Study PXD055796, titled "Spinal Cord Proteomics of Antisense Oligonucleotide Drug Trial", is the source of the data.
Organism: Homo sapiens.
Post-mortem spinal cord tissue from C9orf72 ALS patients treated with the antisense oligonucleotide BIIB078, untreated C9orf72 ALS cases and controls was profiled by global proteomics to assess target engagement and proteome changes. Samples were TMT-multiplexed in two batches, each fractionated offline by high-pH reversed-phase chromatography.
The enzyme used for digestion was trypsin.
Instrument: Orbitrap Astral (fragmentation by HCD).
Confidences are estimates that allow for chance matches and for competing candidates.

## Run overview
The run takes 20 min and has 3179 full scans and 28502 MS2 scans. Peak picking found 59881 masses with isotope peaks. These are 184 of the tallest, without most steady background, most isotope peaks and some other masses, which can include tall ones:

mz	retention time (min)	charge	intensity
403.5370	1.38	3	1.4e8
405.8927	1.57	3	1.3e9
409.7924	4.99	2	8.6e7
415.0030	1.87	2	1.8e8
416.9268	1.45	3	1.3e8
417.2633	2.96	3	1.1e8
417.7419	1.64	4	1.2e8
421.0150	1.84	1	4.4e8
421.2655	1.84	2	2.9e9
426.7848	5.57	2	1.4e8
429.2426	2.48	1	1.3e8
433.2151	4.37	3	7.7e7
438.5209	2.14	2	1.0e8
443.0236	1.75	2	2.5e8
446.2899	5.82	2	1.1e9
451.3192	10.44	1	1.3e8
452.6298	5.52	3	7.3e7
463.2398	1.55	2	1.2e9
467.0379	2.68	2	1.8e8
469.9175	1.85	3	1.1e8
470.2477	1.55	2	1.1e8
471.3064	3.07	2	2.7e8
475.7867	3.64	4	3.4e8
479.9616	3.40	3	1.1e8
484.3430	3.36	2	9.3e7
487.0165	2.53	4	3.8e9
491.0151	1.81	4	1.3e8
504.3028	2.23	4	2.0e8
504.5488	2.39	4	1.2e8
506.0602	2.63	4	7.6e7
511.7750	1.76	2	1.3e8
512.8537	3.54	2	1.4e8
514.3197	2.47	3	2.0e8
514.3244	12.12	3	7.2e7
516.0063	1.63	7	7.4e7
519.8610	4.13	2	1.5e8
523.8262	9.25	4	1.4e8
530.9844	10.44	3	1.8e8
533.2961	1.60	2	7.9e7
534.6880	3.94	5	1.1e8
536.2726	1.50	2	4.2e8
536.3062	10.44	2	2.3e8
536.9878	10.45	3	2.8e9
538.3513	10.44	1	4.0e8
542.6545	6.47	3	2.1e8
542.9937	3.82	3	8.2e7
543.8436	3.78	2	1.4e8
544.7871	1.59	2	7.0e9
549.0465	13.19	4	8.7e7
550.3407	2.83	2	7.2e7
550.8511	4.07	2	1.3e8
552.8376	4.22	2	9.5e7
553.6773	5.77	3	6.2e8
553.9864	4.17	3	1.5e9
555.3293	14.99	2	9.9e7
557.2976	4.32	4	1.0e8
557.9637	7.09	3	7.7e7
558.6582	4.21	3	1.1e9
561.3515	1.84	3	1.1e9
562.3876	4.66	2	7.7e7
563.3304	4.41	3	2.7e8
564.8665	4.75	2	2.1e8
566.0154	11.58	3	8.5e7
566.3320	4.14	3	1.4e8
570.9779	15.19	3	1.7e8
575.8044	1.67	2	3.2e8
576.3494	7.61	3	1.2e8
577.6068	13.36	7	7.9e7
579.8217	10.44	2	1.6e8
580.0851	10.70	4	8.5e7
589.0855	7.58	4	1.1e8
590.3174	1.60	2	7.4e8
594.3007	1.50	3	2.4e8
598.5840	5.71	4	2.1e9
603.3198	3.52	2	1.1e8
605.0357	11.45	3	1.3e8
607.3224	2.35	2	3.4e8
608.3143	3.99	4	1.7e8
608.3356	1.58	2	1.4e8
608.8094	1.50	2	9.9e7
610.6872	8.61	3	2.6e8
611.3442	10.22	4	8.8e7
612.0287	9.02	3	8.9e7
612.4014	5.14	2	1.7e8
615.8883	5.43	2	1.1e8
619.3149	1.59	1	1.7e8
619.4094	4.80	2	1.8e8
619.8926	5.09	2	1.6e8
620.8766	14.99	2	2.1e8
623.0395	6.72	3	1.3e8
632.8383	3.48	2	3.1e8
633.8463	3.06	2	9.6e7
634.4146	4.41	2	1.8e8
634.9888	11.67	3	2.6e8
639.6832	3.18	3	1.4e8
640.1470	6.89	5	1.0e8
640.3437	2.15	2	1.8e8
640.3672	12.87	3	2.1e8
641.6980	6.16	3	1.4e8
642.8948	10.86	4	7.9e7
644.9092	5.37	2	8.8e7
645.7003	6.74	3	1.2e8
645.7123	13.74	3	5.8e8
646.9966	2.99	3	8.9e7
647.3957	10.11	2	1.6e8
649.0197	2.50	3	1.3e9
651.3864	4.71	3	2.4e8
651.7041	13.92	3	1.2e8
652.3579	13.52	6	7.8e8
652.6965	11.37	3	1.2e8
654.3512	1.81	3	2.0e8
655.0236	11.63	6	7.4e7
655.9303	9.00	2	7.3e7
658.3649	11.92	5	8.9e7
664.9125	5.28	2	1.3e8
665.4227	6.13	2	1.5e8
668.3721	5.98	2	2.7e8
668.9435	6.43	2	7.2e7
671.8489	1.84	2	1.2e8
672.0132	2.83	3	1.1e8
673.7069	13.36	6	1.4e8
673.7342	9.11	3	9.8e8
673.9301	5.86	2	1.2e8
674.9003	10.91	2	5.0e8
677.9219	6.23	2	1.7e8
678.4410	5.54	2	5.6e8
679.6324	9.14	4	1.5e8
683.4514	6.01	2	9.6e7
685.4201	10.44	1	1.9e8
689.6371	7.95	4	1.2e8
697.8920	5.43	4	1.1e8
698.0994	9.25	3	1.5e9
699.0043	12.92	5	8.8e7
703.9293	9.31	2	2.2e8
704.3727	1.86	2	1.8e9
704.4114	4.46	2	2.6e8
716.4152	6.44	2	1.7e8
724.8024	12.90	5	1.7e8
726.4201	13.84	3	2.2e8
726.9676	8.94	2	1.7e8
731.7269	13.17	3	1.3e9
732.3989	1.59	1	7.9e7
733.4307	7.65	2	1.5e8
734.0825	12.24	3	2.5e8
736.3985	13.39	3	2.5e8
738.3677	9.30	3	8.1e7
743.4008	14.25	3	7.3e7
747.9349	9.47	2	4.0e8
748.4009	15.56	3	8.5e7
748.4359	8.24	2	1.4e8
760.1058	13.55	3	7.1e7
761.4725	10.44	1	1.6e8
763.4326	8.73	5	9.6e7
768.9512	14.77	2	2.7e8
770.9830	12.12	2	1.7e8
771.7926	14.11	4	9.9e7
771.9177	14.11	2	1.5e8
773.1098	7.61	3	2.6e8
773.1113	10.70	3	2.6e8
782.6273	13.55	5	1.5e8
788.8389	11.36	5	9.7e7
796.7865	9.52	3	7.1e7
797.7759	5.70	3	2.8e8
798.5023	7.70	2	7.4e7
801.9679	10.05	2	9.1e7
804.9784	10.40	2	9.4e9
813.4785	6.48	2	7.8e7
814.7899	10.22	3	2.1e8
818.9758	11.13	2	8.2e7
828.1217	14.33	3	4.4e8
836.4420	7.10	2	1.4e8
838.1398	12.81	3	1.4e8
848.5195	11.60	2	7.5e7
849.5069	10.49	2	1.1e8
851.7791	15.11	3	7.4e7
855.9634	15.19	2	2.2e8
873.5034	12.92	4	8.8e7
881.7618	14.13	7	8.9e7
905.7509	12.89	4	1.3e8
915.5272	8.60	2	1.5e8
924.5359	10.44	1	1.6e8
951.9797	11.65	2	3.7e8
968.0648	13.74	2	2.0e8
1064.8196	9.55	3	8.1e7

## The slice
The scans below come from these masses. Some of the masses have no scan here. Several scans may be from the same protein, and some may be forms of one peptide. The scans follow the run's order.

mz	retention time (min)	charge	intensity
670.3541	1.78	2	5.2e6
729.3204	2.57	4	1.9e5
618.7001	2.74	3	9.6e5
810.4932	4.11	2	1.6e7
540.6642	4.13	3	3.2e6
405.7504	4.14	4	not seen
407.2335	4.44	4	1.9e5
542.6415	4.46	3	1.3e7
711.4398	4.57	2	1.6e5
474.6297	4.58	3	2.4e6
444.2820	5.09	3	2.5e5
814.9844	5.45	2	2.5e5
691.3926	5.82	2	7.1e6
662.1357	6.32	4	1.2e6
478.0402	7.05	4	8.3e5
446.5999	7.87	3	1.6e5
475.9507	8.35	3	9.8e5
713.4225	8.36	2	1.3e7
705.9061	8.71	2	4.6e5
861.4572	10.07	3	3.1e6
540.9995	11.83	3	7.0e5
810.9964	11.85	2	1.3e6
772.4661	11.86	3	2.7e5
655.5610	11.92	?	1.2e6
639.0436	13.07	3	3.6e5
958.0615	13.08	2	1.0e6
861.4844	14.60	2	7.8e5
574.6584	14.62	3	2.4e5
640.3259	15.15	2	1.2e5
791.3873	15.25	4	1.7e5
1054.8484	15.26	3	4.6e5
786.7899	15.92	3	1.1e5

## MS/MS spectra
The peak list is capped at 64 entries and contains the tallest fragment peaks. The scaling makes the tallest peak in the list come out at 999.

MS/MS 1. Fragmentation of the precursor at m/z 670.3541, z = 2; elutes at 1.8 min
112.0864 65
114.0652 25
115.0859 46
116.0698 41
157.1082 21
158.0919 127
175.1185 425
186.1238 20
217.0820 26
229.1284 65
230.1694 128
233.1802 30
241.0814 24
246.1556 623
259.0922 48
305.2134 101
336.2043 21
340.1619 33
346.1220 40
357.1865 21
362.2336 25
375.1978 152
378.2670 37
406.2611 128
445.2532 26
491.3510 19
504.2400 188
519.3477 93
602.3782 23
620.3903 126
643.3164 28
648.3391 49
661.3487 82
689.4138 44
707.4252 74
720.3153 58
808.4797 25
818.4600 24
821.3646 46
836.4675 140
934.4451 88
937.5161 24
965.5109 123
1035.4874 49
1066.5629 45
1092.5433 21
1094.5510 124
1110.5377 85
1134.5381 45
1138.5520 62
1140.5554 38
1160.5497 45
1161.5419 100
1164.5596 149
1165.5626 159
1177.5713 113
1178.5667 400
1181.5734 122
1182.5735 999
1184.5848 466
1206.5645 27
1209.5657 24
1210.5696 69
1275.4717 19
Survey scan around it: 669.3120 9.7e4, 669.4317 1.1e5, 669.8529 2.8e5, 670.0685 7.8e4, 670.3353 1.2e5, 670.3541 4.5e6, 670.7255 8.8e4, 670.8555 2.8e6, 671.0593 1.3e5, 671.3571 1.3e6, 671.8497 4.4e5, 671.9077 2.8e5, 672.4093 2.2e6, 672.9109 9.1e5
Matched peaks:
y1	175.1185
y2	246.1556
y3	375.1978
y4	504.2400
y6	720.3153
y7	821.3646
y8	934.4451
b1	406.2611
b2	519.3477
b3	620.3903
b4	707.4252
b5	836.4675
b6	965.5109
b7	1094.5510
y1-H2O	157.1082
y1-NH3	158.0919
y2-NH3	229.1284
y3-H2O	357.1865
b3-H2O	602.3782
b4-H2O	689.4138
b5-H2O	818.4600
a1	378.2670
a2	491.3510
a6	937.5161
a7	1066.5629
parent-H2O²⁺	661.3487
internal-SE	217.0820
internal-EE-H2O	241.0814
internal-EE	259.0922
internal-SEE	346.1220
imm R-NH3	112.0864
cleaved tag	305.2134
Peptide call: [+304.2071]-TLTSEEEAR
Chance of being right: 0.99

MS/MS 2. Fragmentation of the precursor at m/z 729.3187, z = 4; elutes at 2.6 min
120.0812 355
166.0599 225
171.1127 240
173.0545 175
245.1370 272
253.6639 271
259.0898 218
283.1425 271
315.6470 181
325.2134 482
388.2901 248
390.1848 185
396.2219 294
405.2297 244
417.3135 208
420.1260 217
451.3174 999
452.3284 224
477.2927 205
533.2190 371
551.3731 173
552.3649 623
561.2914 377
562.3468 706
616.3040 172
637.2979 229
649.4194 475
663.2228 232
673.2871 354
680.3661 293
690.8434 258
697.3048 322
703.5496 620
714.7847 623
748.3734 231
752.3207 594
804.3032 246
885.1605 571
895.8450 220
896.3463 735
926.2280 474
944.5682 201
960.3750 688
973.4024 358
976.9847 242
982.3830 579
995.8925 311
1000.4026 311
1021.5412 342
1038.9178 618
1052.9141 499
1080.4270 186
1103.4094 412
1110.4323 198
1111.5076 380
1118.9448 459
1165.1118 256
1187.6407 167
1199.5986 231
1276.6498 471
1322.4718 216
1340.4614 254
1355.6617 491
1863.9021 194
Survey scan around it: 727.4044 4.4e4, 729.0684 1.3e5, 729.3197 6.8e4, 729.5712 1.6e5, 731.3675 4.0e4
Matched peaks:
y1	451.3174
y2	552.3649
y3	649.4194
y3²⁺	325.2134
y4²⁺	405.2297
y10²⁺	748.3734
b3	637.2979
b4	752.3207
b12²⁺	895.8450
b13²⁺	960.3750
b14²⁺	995.8925
b15²⁺	1052.9141
y4-H2O²⁺	396.2219
imm F	120.0812
b12²⁺ M+1	896.3463
Peptide call: [+304.2071]-C[+57.0215]DGDFDC[+57.0215]EDRTDEANC[+57.0215]PTK[+304.2071] with an M+1 precursor
Chance of being right: 0.99

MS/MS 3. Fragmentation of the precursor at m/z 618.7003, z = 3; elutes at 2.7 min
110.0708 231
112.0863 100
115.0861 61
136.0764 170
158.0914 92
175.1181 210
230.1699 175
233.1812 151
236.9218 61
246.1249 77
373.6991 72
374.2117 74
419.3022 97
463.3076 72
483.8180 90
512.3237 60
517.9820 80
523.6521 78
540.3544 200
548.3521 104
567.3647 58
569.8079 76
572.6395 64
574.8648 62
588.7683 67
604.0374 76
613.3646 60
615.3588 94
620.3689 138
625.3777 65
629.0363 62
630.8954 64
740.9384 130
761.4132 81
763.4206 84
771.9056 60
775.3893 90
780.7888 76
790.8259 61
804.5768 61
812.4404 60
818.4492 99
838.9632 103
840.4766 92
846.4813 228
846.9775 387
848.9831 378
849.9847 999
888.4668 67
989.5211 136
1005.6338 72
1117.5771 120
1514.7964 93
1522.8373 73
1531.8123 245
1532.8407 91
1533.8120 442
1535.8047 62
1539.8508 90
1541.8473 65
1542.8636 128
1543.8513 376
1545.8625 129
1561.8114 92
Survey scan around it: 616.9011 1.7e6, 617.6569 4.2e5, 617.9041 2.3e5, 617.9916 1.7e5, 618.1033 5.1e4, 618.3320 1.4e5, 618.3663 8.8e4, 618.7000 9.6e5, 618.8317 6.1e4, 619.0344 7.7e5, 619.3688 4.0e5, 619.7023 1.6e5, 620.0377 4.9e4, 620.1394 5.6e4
Matched peaks:
y1	175.1181
y3	374.2117
y5	615.3588
y6	775.3893
y7	888.4668
y8	989.5211
y9	1117.5771
b3²⁺	483.8180
b4²⁺	540.3544
b5²⁺	620.3689
b7²⁺	740.9384
b9²⁺	840.4766
y1-NH3	158.0914
imm R-NH3	112.0863
Peptide call: [+304.2071]-K[+304.2071]QTLC[+57.0215]LQAQR
Chance of being right: 0.99

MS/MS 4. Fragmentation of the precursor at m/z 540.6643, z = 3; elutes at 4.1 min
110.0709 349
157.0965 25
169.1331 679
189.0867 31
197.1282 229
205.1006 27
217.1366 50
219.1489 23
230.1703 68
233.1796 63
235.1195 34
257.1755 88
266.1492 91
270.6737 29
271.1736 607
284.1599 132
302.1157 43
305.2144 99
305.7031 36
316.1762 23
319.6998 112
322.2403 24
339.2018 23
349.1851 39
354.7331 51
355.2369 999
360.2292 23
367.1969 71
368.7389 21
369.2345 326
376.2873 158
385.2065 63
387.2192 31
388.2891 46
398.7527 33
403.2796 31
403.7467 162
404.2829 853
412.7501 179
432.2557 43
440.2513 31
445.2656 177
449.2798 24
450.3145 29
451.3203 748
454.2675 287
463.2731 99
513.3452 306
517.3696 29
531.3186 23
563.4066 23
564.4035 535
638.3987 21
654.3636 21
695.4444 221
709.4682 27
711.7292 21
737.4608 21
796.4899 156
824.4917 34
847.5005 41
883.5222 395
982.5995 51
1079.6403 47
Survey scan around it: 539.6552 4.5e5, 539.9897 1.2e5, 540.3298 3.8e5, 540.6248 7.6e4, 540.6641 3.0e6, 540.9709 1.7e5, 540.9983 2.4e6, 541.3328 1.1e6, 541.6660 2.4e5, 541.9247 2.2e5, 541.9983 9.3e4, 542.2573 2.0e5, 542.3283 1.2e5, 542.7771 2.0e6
Matched peaks:
y1	451.3203
y2	564.4035
y3	695.4444
y4	796.4899
y4²⁺	398.7527
y5	883.5222
y6	982.5995
y7	1079.6403
b1	404.2829
b2²⁺	271.1736
b3	638.3987
b3²⁺	319.6998
b4	737.4608
b4²⁺	369.2345
b5	824.4917
b5²⁺	412.7501
b6²⁺	463.2731
y7-H2O²⁺	531.3186
b4-H2O²⁺	360.2292
b5-H2O²⁺	403.7467
b6-H2O²⁺	454.2675
a1	376.2873
a2	513.3452
a4	709.4682
internal-PV-CO	169.1331
internal-ST	189.0867
internal-PV	197.1282
internal-HP	235.1195
internal-PVS-H2O	266.1492
internal-PVS	284.1599
internal-PVST	385.2065
imm H	110.0709
cleaved tag	305.2144
Peptide call: [+304.2071]-VHPVSTMIK[+304.2071]
Chance of being right: 0.99

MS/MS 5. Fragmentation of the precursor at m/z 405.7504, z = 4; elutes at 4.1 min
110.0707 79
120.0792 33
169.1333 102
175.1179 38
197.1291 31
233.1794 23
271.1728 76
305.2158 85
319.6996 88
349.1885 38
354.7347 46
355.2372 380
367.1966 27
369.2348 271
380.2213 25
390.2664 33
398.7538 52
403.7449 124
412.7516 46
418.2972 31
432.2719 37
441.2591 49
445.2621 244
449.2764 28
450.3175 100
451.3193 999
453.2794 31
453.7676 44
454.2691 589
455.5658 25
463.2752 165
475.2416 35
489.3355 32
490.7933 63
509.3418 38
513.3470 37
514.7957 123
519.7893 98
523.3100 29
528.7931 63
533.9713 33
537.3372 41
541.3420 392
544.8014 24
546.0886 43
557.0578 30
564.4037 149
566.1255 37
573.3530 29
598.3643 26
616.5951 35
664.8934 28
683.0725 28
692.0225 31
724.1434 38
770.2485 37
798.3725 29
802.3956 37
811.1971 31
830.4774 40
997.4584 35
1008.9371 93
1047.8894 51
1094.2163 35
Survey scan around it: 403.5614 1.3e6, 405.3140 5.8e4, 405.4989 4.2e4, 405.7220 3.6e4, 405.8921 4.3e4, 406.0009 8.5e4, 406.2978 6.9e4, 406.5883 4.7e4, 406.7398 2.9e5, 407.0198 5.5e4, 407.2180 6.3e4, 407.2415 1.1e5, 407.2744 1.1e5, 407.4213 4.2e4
Same neutral mass as scan 4, at another charge and at about the same time. Shared peaks include that scan's b2²⁺, b3²⁺, b4²⁺, b5²⁺, b6²⁺, y1, y2 and y4²⁺.
Matched peaks:
y1	451.3193
y2	564.4037
y4²⁺	398.7538
b2	541.3420
b2²⁺	271.1728
b3²⁺	319.6996
b4²⁺	369.2348
b5²⁺	412.7516
b6²⁺	463.2752
b7²⁺	528.7931
b5-H2O²⁺	403.7449
b6-H2O²⁺	454.2691
b7-H2O²⁺	519.7893
a2	513.3470
internal-PV-CO	169.1333
internal-PV	197.1291
imm H	110.0707
cleaved tag	305.2158
Peptide call: [+304.2071]-VHPVSTMIK[+304.2071]
Chance of being right: 0.99

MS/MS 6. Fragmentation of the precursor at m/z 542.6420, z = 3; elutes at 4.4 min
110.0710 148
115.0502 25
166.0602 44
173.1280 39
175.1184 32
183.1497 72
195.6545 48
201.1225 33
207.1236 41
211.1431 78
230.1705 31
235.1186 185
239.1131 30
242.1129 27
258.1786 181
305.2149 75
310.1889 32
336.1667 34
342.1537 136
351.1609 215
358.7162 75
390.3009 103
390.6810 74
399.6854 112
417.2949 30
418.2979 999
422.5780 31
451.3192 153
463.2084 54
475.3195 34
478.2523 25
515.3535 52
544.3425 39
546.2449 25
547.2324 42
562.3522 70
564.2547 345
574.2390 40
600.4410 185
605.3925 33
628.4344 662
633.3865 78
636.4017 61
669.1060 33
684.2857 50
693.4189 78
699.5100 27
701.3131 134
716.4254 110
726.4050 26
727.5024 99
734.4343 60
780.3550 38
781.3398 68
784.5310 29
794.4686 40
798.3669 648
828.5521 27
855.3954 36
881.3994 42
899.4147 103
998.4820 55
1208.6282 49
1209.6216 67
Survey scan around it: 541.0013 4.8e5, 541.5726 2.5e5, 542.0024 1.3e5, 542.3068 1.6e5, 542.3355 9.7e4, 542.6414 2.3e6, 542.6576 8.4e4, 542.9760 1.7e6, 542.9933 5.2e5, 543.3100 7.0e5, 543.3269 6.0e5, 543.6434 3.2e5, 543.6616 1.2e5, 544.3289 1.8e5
Matched peaks:
y1	175.1184
y3	463.2084
y4	564.2547
y5	701.3131
y5²⁺	351.1609
y6	798.3669
y6²⁺	399.6854
y7	899.4147
y8	998.4820
y10	1208.6282
b1	418.2979
b2	515.3535
b3	628.4344
b4	727.5024
b5	828.5521
b10²⁺	726.4050
y4-H2O	546.2449
y4-NH3	547.2324
y5-NH3	684.2857
y5-H2O²⁺	342.1537
y6-H2O	780.3550
y6-NH3	781.3398
y6-H2O²⁺	390.6810
y7-H2O	881.3994
a1	390.3009
a3	600.4410
a4	699.5100
internal-VT-CO	173.1280
internal-PL-CO	183.1497
internal-VT	201.1225
internal-PH-CO	207.1236
internal-PL	211.1431
internal-PH	235.1186
internal-HT	239.1131
internal-TPH	336.1667
imm H	110.0710
cleaved tag	305.2149
y10 M+1	1209.6216
Peptide call: [+304.2071]-LPLVTPHTQC[+57.0215]R
Chance of being right: 0.99
Probably co-isolated: [+304.2071]-GLSATVTGGQK[+304.2071], 3+, precursor 542.99. Ions: y1 451.3192, b2 475.3195, b3 562.3522, b4 633.3865, y3 636.4017, y4 693.4189, b5 734.4343, y5 794.4686

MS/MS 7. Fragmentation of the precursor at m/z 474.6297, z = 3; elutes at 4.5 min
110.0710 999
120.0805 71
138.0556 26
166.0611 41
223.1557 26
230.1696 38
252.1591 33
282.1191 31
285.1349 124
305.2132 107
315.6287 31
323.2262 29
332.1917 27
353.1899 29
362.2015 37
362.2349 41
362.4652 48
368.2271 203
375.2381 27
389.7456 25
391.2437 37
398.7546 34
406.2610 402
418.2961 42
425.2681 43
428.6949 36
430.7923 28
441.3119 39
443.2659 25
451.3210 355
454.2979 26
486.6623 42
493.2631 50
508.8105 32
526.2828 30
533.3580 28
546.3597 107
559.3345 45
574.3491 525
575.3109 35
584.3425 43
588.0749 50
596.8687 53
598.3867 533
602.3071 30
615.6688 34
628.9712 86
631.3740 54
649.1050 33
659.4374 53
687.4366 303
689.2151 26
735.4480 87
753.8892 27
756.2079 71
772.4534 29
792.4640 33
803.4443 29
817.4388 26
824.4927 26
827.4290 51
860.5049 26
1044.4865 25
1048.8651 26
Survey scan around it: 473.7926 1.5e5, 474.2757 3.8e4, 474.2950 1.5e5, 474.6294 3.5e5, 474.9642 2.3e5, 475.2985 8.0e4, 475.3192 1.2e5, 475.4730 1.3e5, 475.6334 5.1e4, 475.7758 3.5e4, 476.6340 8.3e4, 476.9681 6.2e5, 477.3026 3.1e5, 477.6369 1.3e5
Matched peaks:
y1	451.3210
y2	598.3867
y3	735.4480
y3²⁺	368.2271
y6²⁺	508.8105
b1	406.2610
b3	574.3491
b4	687.4366
b5	824.4927
a3	546.3597
a4	659.4374
internal-HF	285.1349
imm H	110.0710
imm F	120.0805
cleaved tag	305.2132
Peptide call: [+304.2071]-TPALHFK[+304.2071]
Chance of being right: 0.95

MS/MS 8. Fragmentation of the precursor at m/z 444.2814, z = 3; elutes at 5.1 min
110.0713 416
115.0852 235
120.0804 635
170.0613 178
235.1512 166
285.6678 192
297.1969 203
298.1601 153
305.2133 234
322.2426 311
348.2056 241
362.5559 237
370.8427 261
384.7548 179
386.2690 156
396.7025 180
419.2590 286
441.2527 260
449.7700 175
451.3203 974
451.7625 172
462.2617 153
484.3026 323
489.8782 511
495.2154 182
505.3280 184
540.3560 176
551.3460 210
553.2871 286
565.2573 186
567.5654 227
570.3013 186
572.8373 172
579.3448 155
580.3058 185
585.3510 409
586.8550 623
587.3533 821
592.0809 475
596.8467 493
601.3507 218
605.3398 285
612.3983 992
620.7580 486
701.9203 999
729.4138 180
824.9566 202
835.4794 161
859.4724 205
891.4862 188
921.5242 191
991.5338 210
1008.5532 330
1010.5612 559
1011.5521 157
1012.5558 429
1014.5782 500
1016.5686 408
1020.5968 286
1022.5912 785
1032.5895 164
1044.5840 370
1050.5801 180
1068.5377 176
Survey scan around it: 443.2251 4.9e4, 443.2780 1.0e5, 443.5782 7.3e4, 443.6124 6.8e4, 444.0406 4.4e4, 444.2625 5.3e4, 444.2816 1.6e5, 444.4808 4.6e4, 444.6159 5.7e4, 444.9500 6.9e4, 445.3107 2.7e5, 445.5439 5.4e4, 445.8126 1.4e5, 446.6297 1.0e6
Matched peaks: no ion series assigned
Peptide call: no confident match

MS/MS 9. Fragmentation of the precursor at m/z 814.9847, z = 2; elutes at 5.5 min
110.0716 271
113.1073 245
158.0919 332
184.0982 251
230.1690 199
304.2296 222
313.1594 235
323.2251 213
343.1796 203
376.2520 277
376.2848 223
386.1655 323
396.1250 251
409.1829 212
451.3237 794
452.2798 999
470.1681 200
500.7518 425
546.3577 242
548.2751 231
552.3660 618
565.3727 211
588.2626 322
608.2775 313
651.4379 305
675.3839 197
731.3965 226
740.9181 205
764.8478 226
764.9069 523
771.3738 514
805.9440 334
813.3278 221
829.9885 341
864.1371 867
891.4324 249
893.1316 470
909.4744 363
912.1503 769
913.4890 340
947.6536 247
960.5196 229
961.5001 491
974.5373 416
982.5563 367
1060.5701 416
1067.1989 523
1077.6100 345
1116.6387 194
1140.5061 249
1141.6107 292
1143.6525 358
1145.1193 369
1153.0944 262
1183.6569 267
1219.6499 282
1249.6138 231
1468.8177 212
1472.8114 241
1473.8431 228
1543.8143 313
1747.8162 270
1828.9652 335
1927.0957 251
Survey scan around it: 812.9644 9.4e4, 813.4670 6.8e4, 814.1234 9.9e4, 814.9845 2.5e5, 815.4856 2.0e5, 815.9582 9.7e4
Matched peaks:
y1	451.3237
y2	552.3660
y3	651.4379
b1	452.2798
b2	565.3727
b7	1077.6100
b6-H2O	960.5196
b6-NH3	961.5001
b7-NH3	1060.5701
Peptide call: [+304.2071]-FINNNAVTK[+304.2071]
Chance of being right: 0.60
Alternative assignments: something unlisted (prob. 0.40)

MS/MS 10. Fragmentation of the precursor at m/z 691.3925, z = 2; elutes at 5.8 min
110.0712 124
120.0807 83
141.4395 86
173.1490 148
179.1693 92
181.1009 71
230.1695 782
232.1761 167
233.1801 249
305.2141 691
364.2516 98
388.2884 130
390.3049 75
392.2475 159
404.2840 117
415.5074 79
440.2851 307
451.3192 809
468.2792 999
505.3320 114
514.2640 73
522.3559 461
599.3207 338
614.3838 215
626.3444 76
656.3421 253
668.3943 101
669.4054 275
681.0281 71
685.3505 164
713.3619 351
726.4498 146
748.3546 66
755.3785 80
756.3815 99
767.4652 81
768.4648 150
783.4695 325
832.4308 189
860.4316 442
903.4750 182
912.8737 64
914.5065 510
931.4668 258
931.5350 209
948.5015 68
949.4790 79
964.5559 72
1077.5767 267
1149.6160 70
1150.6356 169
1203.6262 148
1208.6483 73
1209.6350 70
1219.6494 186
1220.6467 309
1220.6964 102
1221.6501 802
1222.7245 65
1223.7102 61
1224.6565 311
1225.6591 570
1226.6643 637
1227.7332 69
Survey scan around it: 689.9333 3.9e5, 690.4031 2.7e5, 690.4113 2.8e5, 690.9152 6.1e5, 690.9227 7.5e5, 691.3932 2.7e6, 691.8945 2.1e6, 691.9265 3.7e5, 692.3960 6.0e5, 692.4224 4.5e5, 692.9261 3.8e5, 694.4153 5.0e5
Matched peaks:
y1	451.3192
y2	522.3559
y4	726.4498
y5	783.4695
y6	914.5065
b1	468.2792
b2	599.3207
b3	656.3421
b4	713.3619
b5	860.4316
b6	931.4668
y2-NH3	505.3320
a1	440.2851
a5	832.4308
a6	903.4750
imm F	120.0807
cleaved tag	305.2141
Peptide call: [+304.2071]-YMGGFAK[+304.2071]
Chance of being right: 0.99

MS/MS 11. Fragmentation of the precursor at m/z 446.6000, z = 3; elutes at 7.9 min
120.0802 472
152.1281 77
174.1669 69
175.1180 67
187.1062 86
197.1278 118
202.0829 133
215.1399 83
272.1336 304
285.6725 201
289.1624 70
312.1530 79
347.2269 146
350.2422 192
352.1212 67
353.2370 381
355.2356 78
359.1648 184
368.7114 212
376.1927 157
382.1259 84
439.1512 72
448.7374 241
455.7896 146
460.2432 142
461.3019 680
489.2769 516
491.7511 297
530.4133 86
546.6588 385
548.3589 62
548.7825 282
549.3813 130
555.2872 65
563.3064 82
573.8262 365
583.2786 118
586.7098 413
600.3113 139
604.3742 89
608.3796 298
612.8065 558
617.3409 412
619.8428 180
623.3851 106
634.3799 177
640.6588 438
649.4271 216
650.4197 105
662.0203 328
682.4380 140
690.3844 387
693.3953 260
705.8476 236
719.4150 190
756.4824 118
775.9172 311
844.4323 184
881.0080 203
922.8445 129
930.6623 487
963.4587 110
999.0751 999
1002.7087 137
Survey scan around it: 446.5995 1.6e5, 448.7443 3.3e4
Matched peaks:
y1	175.1180
y2	289.1624
y3	376.1927
y4	489.2769
y5	617.3409
b2	461.3019
b3	608.3796
y2-NH3	272.1336
y3-NH3	359.1648
y5-NH3	600.3113
internal-LQI	355.2356
imm F	120.0802
Peptide call: [+304.2071]-VGFLQISNR
Chance of being right: 0.99

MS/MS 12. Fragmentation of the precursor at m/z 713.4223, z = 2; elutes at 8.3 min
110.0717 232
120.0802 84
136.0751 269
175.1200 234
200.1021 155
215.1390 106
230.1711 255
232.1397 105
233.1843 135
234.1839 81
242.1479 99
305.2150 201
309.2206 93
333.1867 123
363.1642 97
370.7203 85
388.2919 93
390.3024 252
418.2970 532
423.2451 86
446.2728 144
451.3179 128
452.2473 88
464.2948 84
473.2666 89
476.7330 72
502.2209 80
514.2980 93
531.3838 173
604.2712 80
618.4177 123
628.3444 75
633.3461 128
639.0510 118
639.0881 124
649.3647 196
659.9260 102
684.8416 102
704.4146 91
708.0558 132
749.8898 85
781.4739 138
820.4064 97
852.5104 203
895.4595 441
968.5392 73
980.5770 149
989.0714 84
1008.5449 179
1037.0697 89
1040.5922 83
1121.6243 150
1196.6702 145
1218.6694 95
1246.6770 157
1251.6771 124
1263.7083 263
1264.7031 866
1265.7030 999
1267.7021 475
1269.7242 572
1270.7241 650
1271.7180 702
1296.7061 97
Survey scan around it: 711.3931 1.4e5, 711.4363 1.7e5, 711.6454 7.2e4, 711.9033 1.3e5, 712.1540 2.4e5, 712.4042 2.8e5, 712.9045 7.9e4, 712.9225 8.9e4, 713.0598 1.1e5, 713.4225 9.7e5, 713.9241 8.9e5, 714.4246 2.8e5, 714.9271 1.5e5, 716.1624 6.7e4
Matched peaks:
y1	175.1200
y2	232.1397
y3	333.1867
y4	446.2728
y8	895.4595
y9	1008.5449
b1	418.2970
b2	531.3838
b3	618.4177
b4	781.4739
b5	852.5104
b6	980.5770
y6-NH3	628.3444
a1	390.3024
parent-H2O²⁺	704.4146
internal-YAQ	363.1642
imm Y	136.0751
cleaved tag	305.2150
Peptide call: [+304.2071]-LISYAQLTGR
Chance of being right: 0.99

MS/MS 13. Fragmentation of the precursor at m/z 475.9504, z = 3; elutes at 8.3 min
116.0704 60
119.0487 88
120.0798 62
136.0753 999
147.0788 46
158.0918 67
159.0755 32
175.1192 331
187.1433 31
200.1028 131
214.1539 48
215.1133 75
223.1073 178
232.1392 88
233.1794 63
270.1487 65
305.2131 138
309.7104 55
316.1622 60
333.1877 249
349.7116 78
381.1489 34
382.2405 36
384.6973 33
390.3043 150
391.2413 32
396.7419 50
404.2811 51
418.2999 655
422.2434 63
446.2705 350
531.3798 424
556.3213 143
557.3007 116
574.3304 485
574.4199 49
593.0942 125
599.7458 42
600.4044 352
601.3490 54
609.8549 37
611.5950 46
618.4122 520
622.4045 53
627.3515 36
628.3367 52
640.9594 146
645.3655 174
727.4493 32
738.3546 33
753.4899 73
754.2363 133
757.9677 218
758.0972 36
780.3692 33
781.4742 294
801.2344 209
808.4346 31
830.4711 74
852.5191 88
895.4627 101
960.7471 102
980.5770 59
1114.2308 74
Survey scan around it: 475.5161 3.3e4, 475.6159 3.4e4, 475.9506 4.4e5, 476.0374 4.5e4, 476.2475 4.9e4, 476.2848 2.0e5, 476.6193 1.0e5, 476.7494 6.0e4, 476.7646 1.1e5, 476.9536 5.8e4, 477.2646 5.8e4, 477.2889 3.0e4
Same neutral mass as scan 12, in a different charge state and at about the same time. Recurring here: that scan's b4, b5, b6, y1, y2, y3, y4 and y8.
Matched peaks:
y1	175.1192
y2	232.1392
y3	333.1877
y4	446.2705
y5	574.3304
y6	645.3655
y7	808.4346
y7³⁺	270.1487
y8	895.4627
b1	418.2999
b2	531.3798
b3	618.4122
b4	781.4742
b5	852.5191
b6	980.5770
y1-NH3	158.0918
y2-NH3	215.1133
y3-NH3	316.1622
y5-H2O	556.3213
y5-NH3	557.3007
y6-H2O	627.3515
y6-NH3	628.3367
b3-H2O	600.4044
a1	390.3043
internal-TG	159.0755
internal-AQ	200.1028
imm Y	136.0753
cleaved tag	305.2131
Peptide call: [+304.2071]-LISYAQLTGR
Chance of being right: 0.99

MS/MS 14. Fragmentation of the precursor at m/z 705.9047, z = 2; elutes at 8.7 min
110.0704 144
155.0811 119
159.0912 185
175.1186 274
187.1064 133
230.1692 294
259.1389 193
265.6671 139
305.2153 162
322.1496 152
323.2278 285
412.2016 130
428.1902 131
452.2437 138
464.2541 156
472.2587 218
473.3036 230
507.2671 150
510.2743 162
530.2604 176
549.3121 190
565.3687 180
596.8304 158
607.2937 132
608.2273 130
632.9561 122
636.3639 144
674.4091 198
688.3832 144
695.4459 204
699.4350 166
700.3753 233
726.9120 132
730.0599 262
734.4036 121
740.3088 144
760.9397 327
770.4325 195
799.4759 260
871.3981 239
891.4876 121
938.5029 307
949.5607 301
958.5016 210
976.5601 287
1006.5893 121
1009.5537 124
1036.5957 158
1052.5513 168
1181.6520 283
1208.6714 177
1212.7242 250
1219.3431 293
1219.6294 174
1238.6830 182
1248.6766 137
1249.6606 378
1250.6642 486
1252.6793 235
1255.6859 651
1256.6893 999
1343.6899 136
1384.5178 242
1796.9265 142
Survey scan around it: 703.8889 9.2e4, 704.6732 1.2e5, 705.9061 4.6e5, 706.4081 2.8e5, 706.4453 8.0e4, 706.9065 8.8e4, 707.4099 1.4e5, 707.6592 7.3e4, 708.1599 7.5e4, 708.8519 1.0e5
Matched peaks:
y1	175.1186
y5	674.4091
y7	938.5029
y8	1009.5537
b2	473.3036
b3	636.3639
b6	949.5607
y2-NH3	259.1389
imm W	159.0912
cleaved tag	305.2153
Peptide call: [+304.2071]-PAYTLVWTR
Chance of being right: 0.80
Alternative assignments: something unlisted (prob. 0.20)

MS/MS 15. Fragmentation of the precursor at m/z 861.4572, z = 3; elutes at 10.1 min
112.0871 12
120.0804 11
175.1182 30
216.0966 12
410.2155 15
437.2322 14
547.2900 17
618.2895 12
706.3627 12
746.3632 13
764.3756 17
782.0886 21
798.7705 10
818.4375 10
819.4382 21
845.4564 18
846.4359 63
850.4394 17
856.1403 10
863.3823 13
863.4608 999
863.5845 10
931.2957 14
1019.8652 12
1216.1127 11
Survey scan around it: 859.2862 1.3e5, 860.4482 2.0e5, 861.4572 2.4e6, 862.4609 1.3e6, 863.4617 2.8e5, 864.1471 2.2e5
Matched peaks: no ion series assigned
Peptide call: no confident match

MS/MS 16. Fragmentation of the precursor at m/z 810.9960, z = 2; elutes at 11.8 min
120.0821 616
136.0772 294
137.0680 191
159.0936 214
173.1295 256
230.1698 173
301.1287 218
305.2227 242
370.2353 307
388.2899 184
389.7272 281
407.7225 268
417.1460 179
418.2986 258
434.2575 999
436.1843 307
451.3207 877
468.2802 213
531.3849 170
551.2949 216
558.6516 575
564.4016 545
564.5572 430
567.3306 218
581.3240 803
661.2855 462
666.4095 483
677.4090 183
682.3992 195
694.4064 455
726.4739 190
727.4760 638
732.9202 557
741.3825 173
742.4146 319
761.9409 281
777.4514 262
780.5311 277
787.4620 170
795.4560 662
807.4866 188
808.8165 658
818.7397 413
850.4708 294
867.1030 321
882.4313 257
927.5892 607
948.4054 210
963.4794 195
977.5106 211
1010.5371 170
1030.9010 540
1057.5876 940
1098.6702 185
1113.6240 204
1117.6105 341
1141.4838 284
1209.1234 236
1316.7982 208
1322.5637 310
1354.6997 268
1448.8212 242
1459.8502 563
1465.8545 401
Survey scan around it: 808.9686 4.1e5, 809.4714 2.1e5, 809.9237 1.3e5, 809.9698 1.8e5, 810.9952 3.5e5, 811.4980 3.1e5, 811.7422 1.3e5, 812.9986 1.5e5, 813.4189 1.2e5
Matched peaks:
y1	451.3207
y2	564.4016
y3	727.4760
y5	927.5892
b1	434.2575
b2	581.3240
b3	694.4064
b4	795.4560
b6	1057.5876
b4-H2O	777.4514
a3	666.4095
imm F	120.0821
imm Y	136.0772
Peptide call: [+304.2071]-EFLTVYIK[+304.2071]
Chance of being right: 0.99

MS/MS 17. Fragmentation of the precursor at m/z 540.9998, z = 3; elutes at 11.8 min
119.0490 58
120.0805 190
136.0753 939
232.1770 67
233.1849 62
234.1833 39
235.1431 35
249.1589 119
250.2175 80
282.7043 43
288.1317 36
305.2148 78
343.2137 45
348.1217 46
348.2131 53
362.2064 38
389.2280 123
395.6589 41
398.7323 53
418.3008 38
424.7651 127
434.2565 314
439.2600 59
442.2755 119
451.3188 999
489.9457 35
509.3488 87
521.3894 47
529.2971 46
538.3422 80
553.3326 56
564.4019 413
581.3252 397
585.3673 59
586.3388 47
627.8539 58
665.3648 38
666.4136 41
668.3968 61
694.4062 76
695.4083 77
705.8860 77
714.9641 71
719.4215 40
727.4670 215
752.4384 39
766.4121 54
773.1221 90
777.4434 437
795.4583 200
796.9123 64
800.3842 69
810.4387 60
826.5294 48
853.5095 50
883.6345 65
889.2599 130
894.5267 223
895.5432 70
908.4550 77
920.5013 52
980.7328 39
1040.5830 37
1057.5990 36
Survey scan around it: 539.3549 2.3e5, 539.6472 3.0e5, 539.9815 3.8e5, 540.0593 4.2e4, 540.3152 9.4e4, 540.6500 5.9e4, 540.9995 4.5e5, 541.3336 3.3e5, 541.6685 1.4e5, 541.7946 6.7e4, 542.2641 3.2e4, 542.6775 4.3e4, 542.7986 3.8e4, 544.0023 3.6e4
Same neutral mass as scan 16, in a different charge state and at about the same time. Shared peaks include scan 16's b1, b2, b3, b4, b6, y1, y2 and y3.
Matched peaks:
y1	451.3188
y2	564.4019
y2²⁺	282.7043
y3	727.4670
y4	826.5294
b1	434.2565
b2	581.3252
b3	694.4062
b4	795.4583
b5	894.5267
b6	1057.5990
y7-H2O²⁺	585.3673
b4-H2O	777.4434
a2	553.3326
a3	666.4136
internal-FLT	362.2064
imm F	120.0805
imm Y	136.0753
cleaved tag	305.2148
Peptide call: [+304.2071]-EFLTVYIK[+304.2071]
Chance of being right: 0.99

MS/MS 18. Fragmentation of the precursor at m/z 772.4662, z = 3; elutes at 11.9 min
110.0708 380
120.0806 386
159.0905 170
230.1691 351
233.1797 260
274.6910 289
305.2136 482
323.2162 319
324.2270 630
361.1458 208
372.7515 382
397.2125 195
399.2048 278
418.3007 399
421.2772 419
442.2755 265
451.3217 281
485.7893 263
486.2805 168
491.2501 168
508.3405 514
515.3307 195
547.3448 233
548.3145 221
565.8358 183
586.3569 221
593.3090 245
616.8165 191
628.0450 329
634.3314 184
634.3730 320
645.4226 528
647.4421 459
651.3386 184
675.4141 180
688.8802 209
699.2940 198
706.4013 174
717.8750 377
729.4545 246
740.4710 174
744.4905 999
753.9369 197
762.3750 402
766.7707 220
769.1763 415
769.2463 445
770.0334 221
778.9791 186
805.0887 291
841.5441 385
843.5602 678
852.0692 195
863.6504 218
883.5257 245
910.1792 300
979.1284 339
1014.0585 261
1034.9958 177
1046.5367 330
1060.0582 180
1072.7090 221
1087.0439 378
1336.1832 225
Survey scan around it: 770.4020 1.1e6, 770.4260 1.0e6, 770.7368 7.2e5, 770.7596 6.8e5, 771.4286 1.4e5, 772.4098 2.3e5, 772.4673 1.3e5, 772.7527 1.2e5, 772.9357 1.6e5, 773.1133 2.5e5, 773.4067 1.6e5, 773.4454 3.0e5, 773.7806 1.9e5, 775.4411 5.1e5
Matched peaks:
y1	451.3217
y3	647.4421
y3²⁺	324.2270
y4²⁺	372.7515
y5	841.5441
y5²⁺	421.2772
b1	418.3007
b3	645.4226
b4	744.4905
b5	843.5602
cleaved tag	305.2136
Peptide call: [+304.2071]-IQVVVLSASDASPPPVK[+304.2071]
Chance of being right: 0.99

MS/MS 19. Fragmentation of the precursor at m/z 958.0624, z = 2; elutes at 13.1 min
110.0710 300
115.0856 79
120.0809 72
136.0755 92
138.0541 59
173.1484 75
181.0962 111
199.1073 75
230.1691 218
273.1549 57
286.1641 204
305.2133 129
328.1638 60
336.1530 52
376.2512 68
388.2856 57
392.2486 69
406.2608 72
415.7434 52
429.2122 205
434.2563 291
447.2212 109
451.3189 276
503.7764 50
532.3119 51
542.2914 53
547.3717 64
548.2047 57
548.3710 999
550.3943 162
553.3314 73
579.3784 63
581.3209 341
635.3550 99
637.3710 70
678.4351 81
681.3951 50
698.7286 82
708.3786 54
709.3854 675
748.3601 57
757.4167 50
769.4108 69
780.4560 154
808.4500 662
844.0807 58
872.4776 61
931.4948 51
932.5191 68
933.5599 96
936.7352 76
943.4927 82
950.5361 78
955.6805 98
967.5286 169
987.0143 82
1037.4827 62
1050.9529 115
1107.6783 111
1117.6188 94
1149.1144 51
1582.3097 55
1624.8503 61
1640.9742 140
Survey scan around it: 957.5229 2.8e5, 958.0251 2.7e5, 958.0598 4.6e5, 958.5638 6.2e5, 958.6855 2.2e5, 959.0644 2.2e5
Matched peaks:
y1	451.3189
y2	548.3710
y7	1107.6783
b1	434.2563
b2	581.3209
b3	709.3854
b4	808.4500
a1	406.2608
a2	553.3314
a4	780.4560
internal-PT-H2O	181.0962
internal-PT	199.1073
internal-PTFT	447.2212
imm F	120.0809
cleaved tag	305.2133
Peptide call: [+304.2071]-EFQVPTFTIPK[+304.2071]
Chance of being right: 0.99

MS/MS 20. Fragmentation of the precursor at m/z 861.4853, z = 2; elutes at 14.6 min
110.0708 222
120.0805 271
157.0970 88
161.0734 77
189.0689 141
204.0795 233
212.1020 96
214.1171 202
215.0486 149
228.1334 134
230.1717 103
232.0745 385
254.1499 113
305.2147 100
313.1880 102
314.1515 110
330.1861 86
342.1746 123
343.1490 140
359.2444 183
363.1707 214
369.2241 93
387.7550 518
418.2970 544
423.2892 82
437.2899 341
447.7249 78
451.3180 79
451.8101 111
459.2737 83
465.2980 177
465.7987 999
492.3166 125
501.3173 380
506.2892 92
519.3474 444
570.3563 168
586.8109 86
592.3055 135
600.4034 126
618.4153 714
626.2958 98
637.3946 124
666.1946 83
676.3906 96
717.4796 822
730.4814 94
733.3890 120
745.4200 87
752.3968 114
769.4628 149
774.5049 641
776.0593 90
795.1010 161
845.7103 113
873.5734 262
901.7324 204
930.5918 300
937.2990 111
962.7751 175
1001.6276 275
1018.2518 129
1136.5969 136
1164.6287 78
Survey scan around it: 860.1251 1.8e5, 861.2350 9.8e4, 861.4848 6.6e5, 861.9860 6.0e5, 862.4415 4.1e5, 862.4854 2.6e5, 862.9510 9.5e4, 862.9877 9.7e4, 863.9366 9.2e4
Matched peaks:
y3	363.1707
b1	418.2970
b2	519.3474
b3	618.4153
b4	717.4796
b5	774.5049
b6	873.5734
b7	930.5918
b8	1001.6276
b3-H2O	600.4034
internal-GVG	214.1171
internal-VGA	228.1334
internal-VGVG	313.1880
cleaved tag	305.2147
Peptide call: [+304.2071]-ITVVGVGAVGMAC[+57.0215]AI
Chance of being right: 0.99

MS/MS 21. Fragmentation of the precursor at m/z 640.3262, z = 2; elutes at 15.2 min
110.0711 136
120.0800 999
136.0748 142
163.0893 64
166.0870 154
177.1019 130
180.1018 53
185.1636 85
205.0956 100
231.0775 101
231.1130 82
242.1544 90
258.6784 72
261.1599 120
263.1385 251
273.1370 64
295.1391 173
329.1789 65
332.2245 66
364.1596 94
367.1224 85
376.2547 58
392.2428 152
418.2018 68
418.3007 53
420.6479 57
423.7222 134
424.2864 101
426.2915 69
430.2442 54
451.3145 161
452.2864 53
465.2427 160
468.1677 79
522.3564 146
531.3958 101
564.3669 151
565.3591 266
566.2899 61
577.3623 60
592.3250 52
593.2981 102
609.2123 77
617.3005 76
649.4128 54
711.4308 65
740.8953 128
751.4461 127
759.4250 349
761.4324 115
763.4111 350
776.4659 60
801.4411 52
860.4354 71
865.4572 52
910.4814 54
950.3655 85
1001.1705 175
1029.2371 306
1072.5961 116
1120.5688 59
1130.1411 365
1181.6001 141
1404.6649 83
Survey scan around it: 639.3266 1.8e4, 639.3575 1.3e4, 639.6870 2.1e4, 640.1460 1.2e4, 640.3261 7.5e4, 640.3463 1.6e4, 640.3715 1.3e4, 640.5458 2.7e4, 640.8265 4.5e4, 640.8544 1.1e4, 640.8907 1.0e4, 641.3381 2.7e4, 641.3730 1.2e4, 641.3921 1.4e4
Matched peaks:
y1	166.0870
b1	465.2427
b2	593.2981
b4	763.4111
b5	910.4814
y2-H2O	205.0956
imm F	120.0800
Peptide call: [+304.2071]-C[+57.0215]QLGFFGF
Chance of being right: 0.65
Alternative assignments: something unlisted (prob. 0.35)

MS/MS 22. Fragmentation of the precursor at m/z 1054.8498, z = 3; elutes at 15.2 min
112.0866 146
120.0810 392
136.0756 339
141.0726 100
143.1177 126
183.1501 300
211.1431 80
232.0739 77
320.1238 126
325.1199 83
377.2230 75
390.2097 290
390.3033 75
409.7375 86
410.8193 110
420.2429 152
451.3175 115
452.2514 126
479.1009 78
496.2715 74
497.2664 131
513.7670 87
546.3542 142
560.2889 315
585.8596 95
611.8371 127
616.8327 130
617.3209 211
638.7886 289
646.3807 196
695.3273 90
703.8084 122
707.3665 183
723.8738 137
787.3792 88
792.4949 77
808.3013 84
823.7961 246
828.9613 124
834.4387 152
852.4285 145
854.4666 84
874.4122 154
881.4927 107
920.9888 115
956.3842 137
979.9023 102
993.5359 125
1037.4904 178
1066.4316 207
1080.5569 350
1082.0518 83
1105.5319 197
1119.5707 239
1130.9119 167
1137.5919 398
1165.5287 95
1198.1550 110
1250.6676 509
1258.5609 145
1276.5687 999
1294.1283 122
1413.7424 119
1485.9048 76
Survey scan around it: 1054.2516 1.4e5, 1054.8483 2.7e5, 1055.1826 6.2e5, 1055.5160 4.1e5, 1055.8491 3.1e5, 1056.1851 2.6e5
Matched peaks:
y3	390.2097
y9	1066.4316
y11	1276.5687
y11²⁺	638.7886
y12²⁺	695.3273
b2	546.3542
b6	993.5359
b7	1080.5569
b8	1137.5919
b9	1250.6676
b10	1413.7424
y11-H2O	1258.5609
b8-H2O	1119.5707
internal-LP-CO	183.1501
internal-LP	211.1431
imm R-NH3	112.0866
imm F	120.0810
imm Y	136.0756
Peptide call: [+304.2071]-QLGENFSGIYC[+57.0215]SLLPLGC[+57.0215]WSADSQR
Chance of being right: 0.90

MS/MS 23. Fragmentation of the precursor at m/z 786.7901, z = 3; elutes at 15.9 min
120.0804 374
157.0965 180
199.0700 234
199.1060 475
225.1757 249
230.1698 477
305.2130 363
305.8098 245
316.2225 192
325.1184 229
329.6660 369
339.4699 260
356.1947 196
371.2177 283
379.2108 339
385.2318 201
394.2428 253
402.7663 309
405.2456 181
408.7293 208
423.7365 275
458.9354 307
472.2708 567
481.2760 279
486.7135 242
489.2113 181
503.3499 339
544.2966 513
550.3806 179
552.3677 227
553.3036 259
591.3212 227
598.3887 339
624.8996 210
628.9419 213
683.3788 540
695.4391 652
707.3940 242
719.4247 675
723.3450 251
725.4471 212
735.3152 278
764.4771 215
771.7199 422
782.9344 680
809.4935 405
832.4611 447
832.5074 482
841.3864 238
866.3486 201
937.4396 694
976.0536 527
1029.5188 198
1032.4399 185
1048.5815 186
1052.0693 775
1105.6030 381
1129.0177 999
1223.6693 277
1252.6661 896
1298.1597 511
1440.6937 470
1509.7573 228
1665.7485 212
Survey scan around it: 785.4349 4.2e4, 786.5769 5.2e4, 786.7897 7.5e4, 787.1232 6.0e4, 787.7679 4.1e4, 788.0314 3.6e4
Matched peaks:
y2	598.3887
y3	695.4391
y4²⁺	405.2456
b2	503.3499
b4	719.4247
b5	832.5074
b7	1048.5815
b8	1105.6030
b9	1252.6661
imm F	120.0804
cleaved tag	305.2130
Peptide call: [+304.2071]-VVSEIESGFLLANPFK[+304.2071]
Chance of being right: 0.99

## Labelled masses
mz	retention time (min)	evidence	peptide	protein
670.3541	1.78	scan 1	[+304.2071]-TLTSEEEAR	LDHA
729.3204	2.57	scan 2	[+304.2071]-C[+57.0215]DGDFDC[+57.0215]EDRTDEANC[+57.0215]PTK[+304.2071] with an M+1 precursor	HSPG2
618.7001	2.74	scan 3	[+304.2071]-K[+304.2071]QTLC[+57.0215]LQAQR	WASHC2A
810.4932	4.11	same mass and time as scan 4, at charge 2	[+304.2071]-VHPVSTMIK[+304.2071]	LDHA
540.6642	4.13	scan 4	[+304.2071]-VHPVSTMIK[+304.2071]	LDHA
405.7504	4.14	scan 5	[+304.2071]-VHPVSTMIK[+304.2071]	LDHA
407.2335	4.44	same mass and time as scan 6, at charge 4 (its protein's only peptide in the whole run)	[+304.2071]-LPLVTPHTQC[+57.0215]R	PSMC1 (rests on one peptide)
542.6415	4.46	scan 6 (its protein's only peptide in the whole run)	[+304.2071]-LPLVTPHTQC[+57.0215]R	PSMC1 (rests on one peptide)
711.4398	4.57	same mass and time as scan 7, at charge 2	[+304.2071]-TPALHFK[+304.2071]	APOB
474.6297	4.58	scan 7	[+304.2071]-TPALHFK[+304.2071]	APOB
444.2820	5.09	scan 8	unknown	-
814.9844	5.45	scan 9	[+304.2071]-FINNNAVTK[+304.2071] (uncertain)	CUL1, if the peptide is right
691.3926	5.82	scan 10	[+304.2071]-YMGGFAK[+304.2071]	NDUFB3
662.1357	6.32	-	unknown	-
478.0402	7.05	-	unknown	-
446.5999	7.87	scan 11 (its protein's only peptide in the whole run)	[+304.2071]-VGFLQISNR	ZNFX1 (rests on one peptide)
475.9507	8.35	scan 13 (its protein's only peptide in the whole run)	[+304.2071]-LISYAQLTGR	VWA5A (rests on one peptide)
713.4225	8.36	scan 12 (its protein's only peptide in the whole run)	[+304.2071]-LISYAQLTGR	VWA5A (rests on one peptide)
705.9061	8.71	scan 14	[+304.2071]-PAYTLVWTR (uncertain)	HSPG2, if the peptide is right
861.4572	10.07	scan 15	unknown	-
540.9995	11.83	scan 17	[+304.2071]-EFLTVYIK[+304.2071]	EXOC4
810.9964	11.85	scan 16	[+304.2071]-EFLTVYIK[+304.2071]	EXOC4
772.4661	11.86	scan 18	[+304.2071]-IQVVVLSASDASPPPVK[+304.2071]	HSPG2
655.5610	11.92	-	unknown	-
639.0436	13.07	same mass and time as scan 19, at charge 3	[+304.2071]-EFQVPTFTIPK[+304.2071]	APOB
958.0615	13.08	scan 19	[+304.2071]-EFQVPTFTIPK[+304.2071]	APOB
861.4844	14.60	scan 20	[+304.2071]-ITVVGVGAVGMAC[+57.0215]AI	LDHA
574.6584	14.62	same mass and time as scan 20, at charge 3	[+304.2071]-ITVVGVGAVGMAC[+57.0215]AI	LDHA
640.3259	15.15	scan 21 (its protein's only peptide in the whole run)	[+304.2071]-C[+57.0215]QLGFFGF (uncertain)	LAMC3, if the peptide is right (rests on one peptide)
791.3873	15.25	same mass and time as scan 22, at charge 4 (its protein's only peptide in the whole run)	[+304.2071]-QLGENFSGIYC[+57.0215]SLLPLGC[+57.0215]WSADSQR	APEH (rests on one peptide)
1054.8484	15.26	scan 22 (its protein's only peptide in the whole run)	[+304.2071]-QLGENFSGIYC[+57.0215]SLLPLGC[+57.0215]WSADSQR	APEH (rests on one peptide)
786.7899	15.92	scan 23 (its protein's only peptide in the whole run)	[+304.2071]-VVSEIESGFLLANPFK[+304.2071]	SCN7A (rests on one peptide)

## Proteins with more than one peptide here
- Scans 1, 4, 5 and 20: 3 peptides of L-lactate dehydrogenase A chain (LDHA, P00338). These scans cover residues 23-37, 270-278 and 307-315 of its 332 residues.
- Scans 2 and 18: 2 peptides of Basement membrane-specific heparan sulfate proteoglycan core protein (HSPG2, P98160). These scans cover residues 344-362 and 2038-2054 of its 4391 residues. Scan 14 may belong here too.
- Scans 7 and 19: 2 peptides of Apolipoprotein B-100 (APOB, P04114). These scans cover residues 1318-1324 and 1334-1344 of its 4563 residues.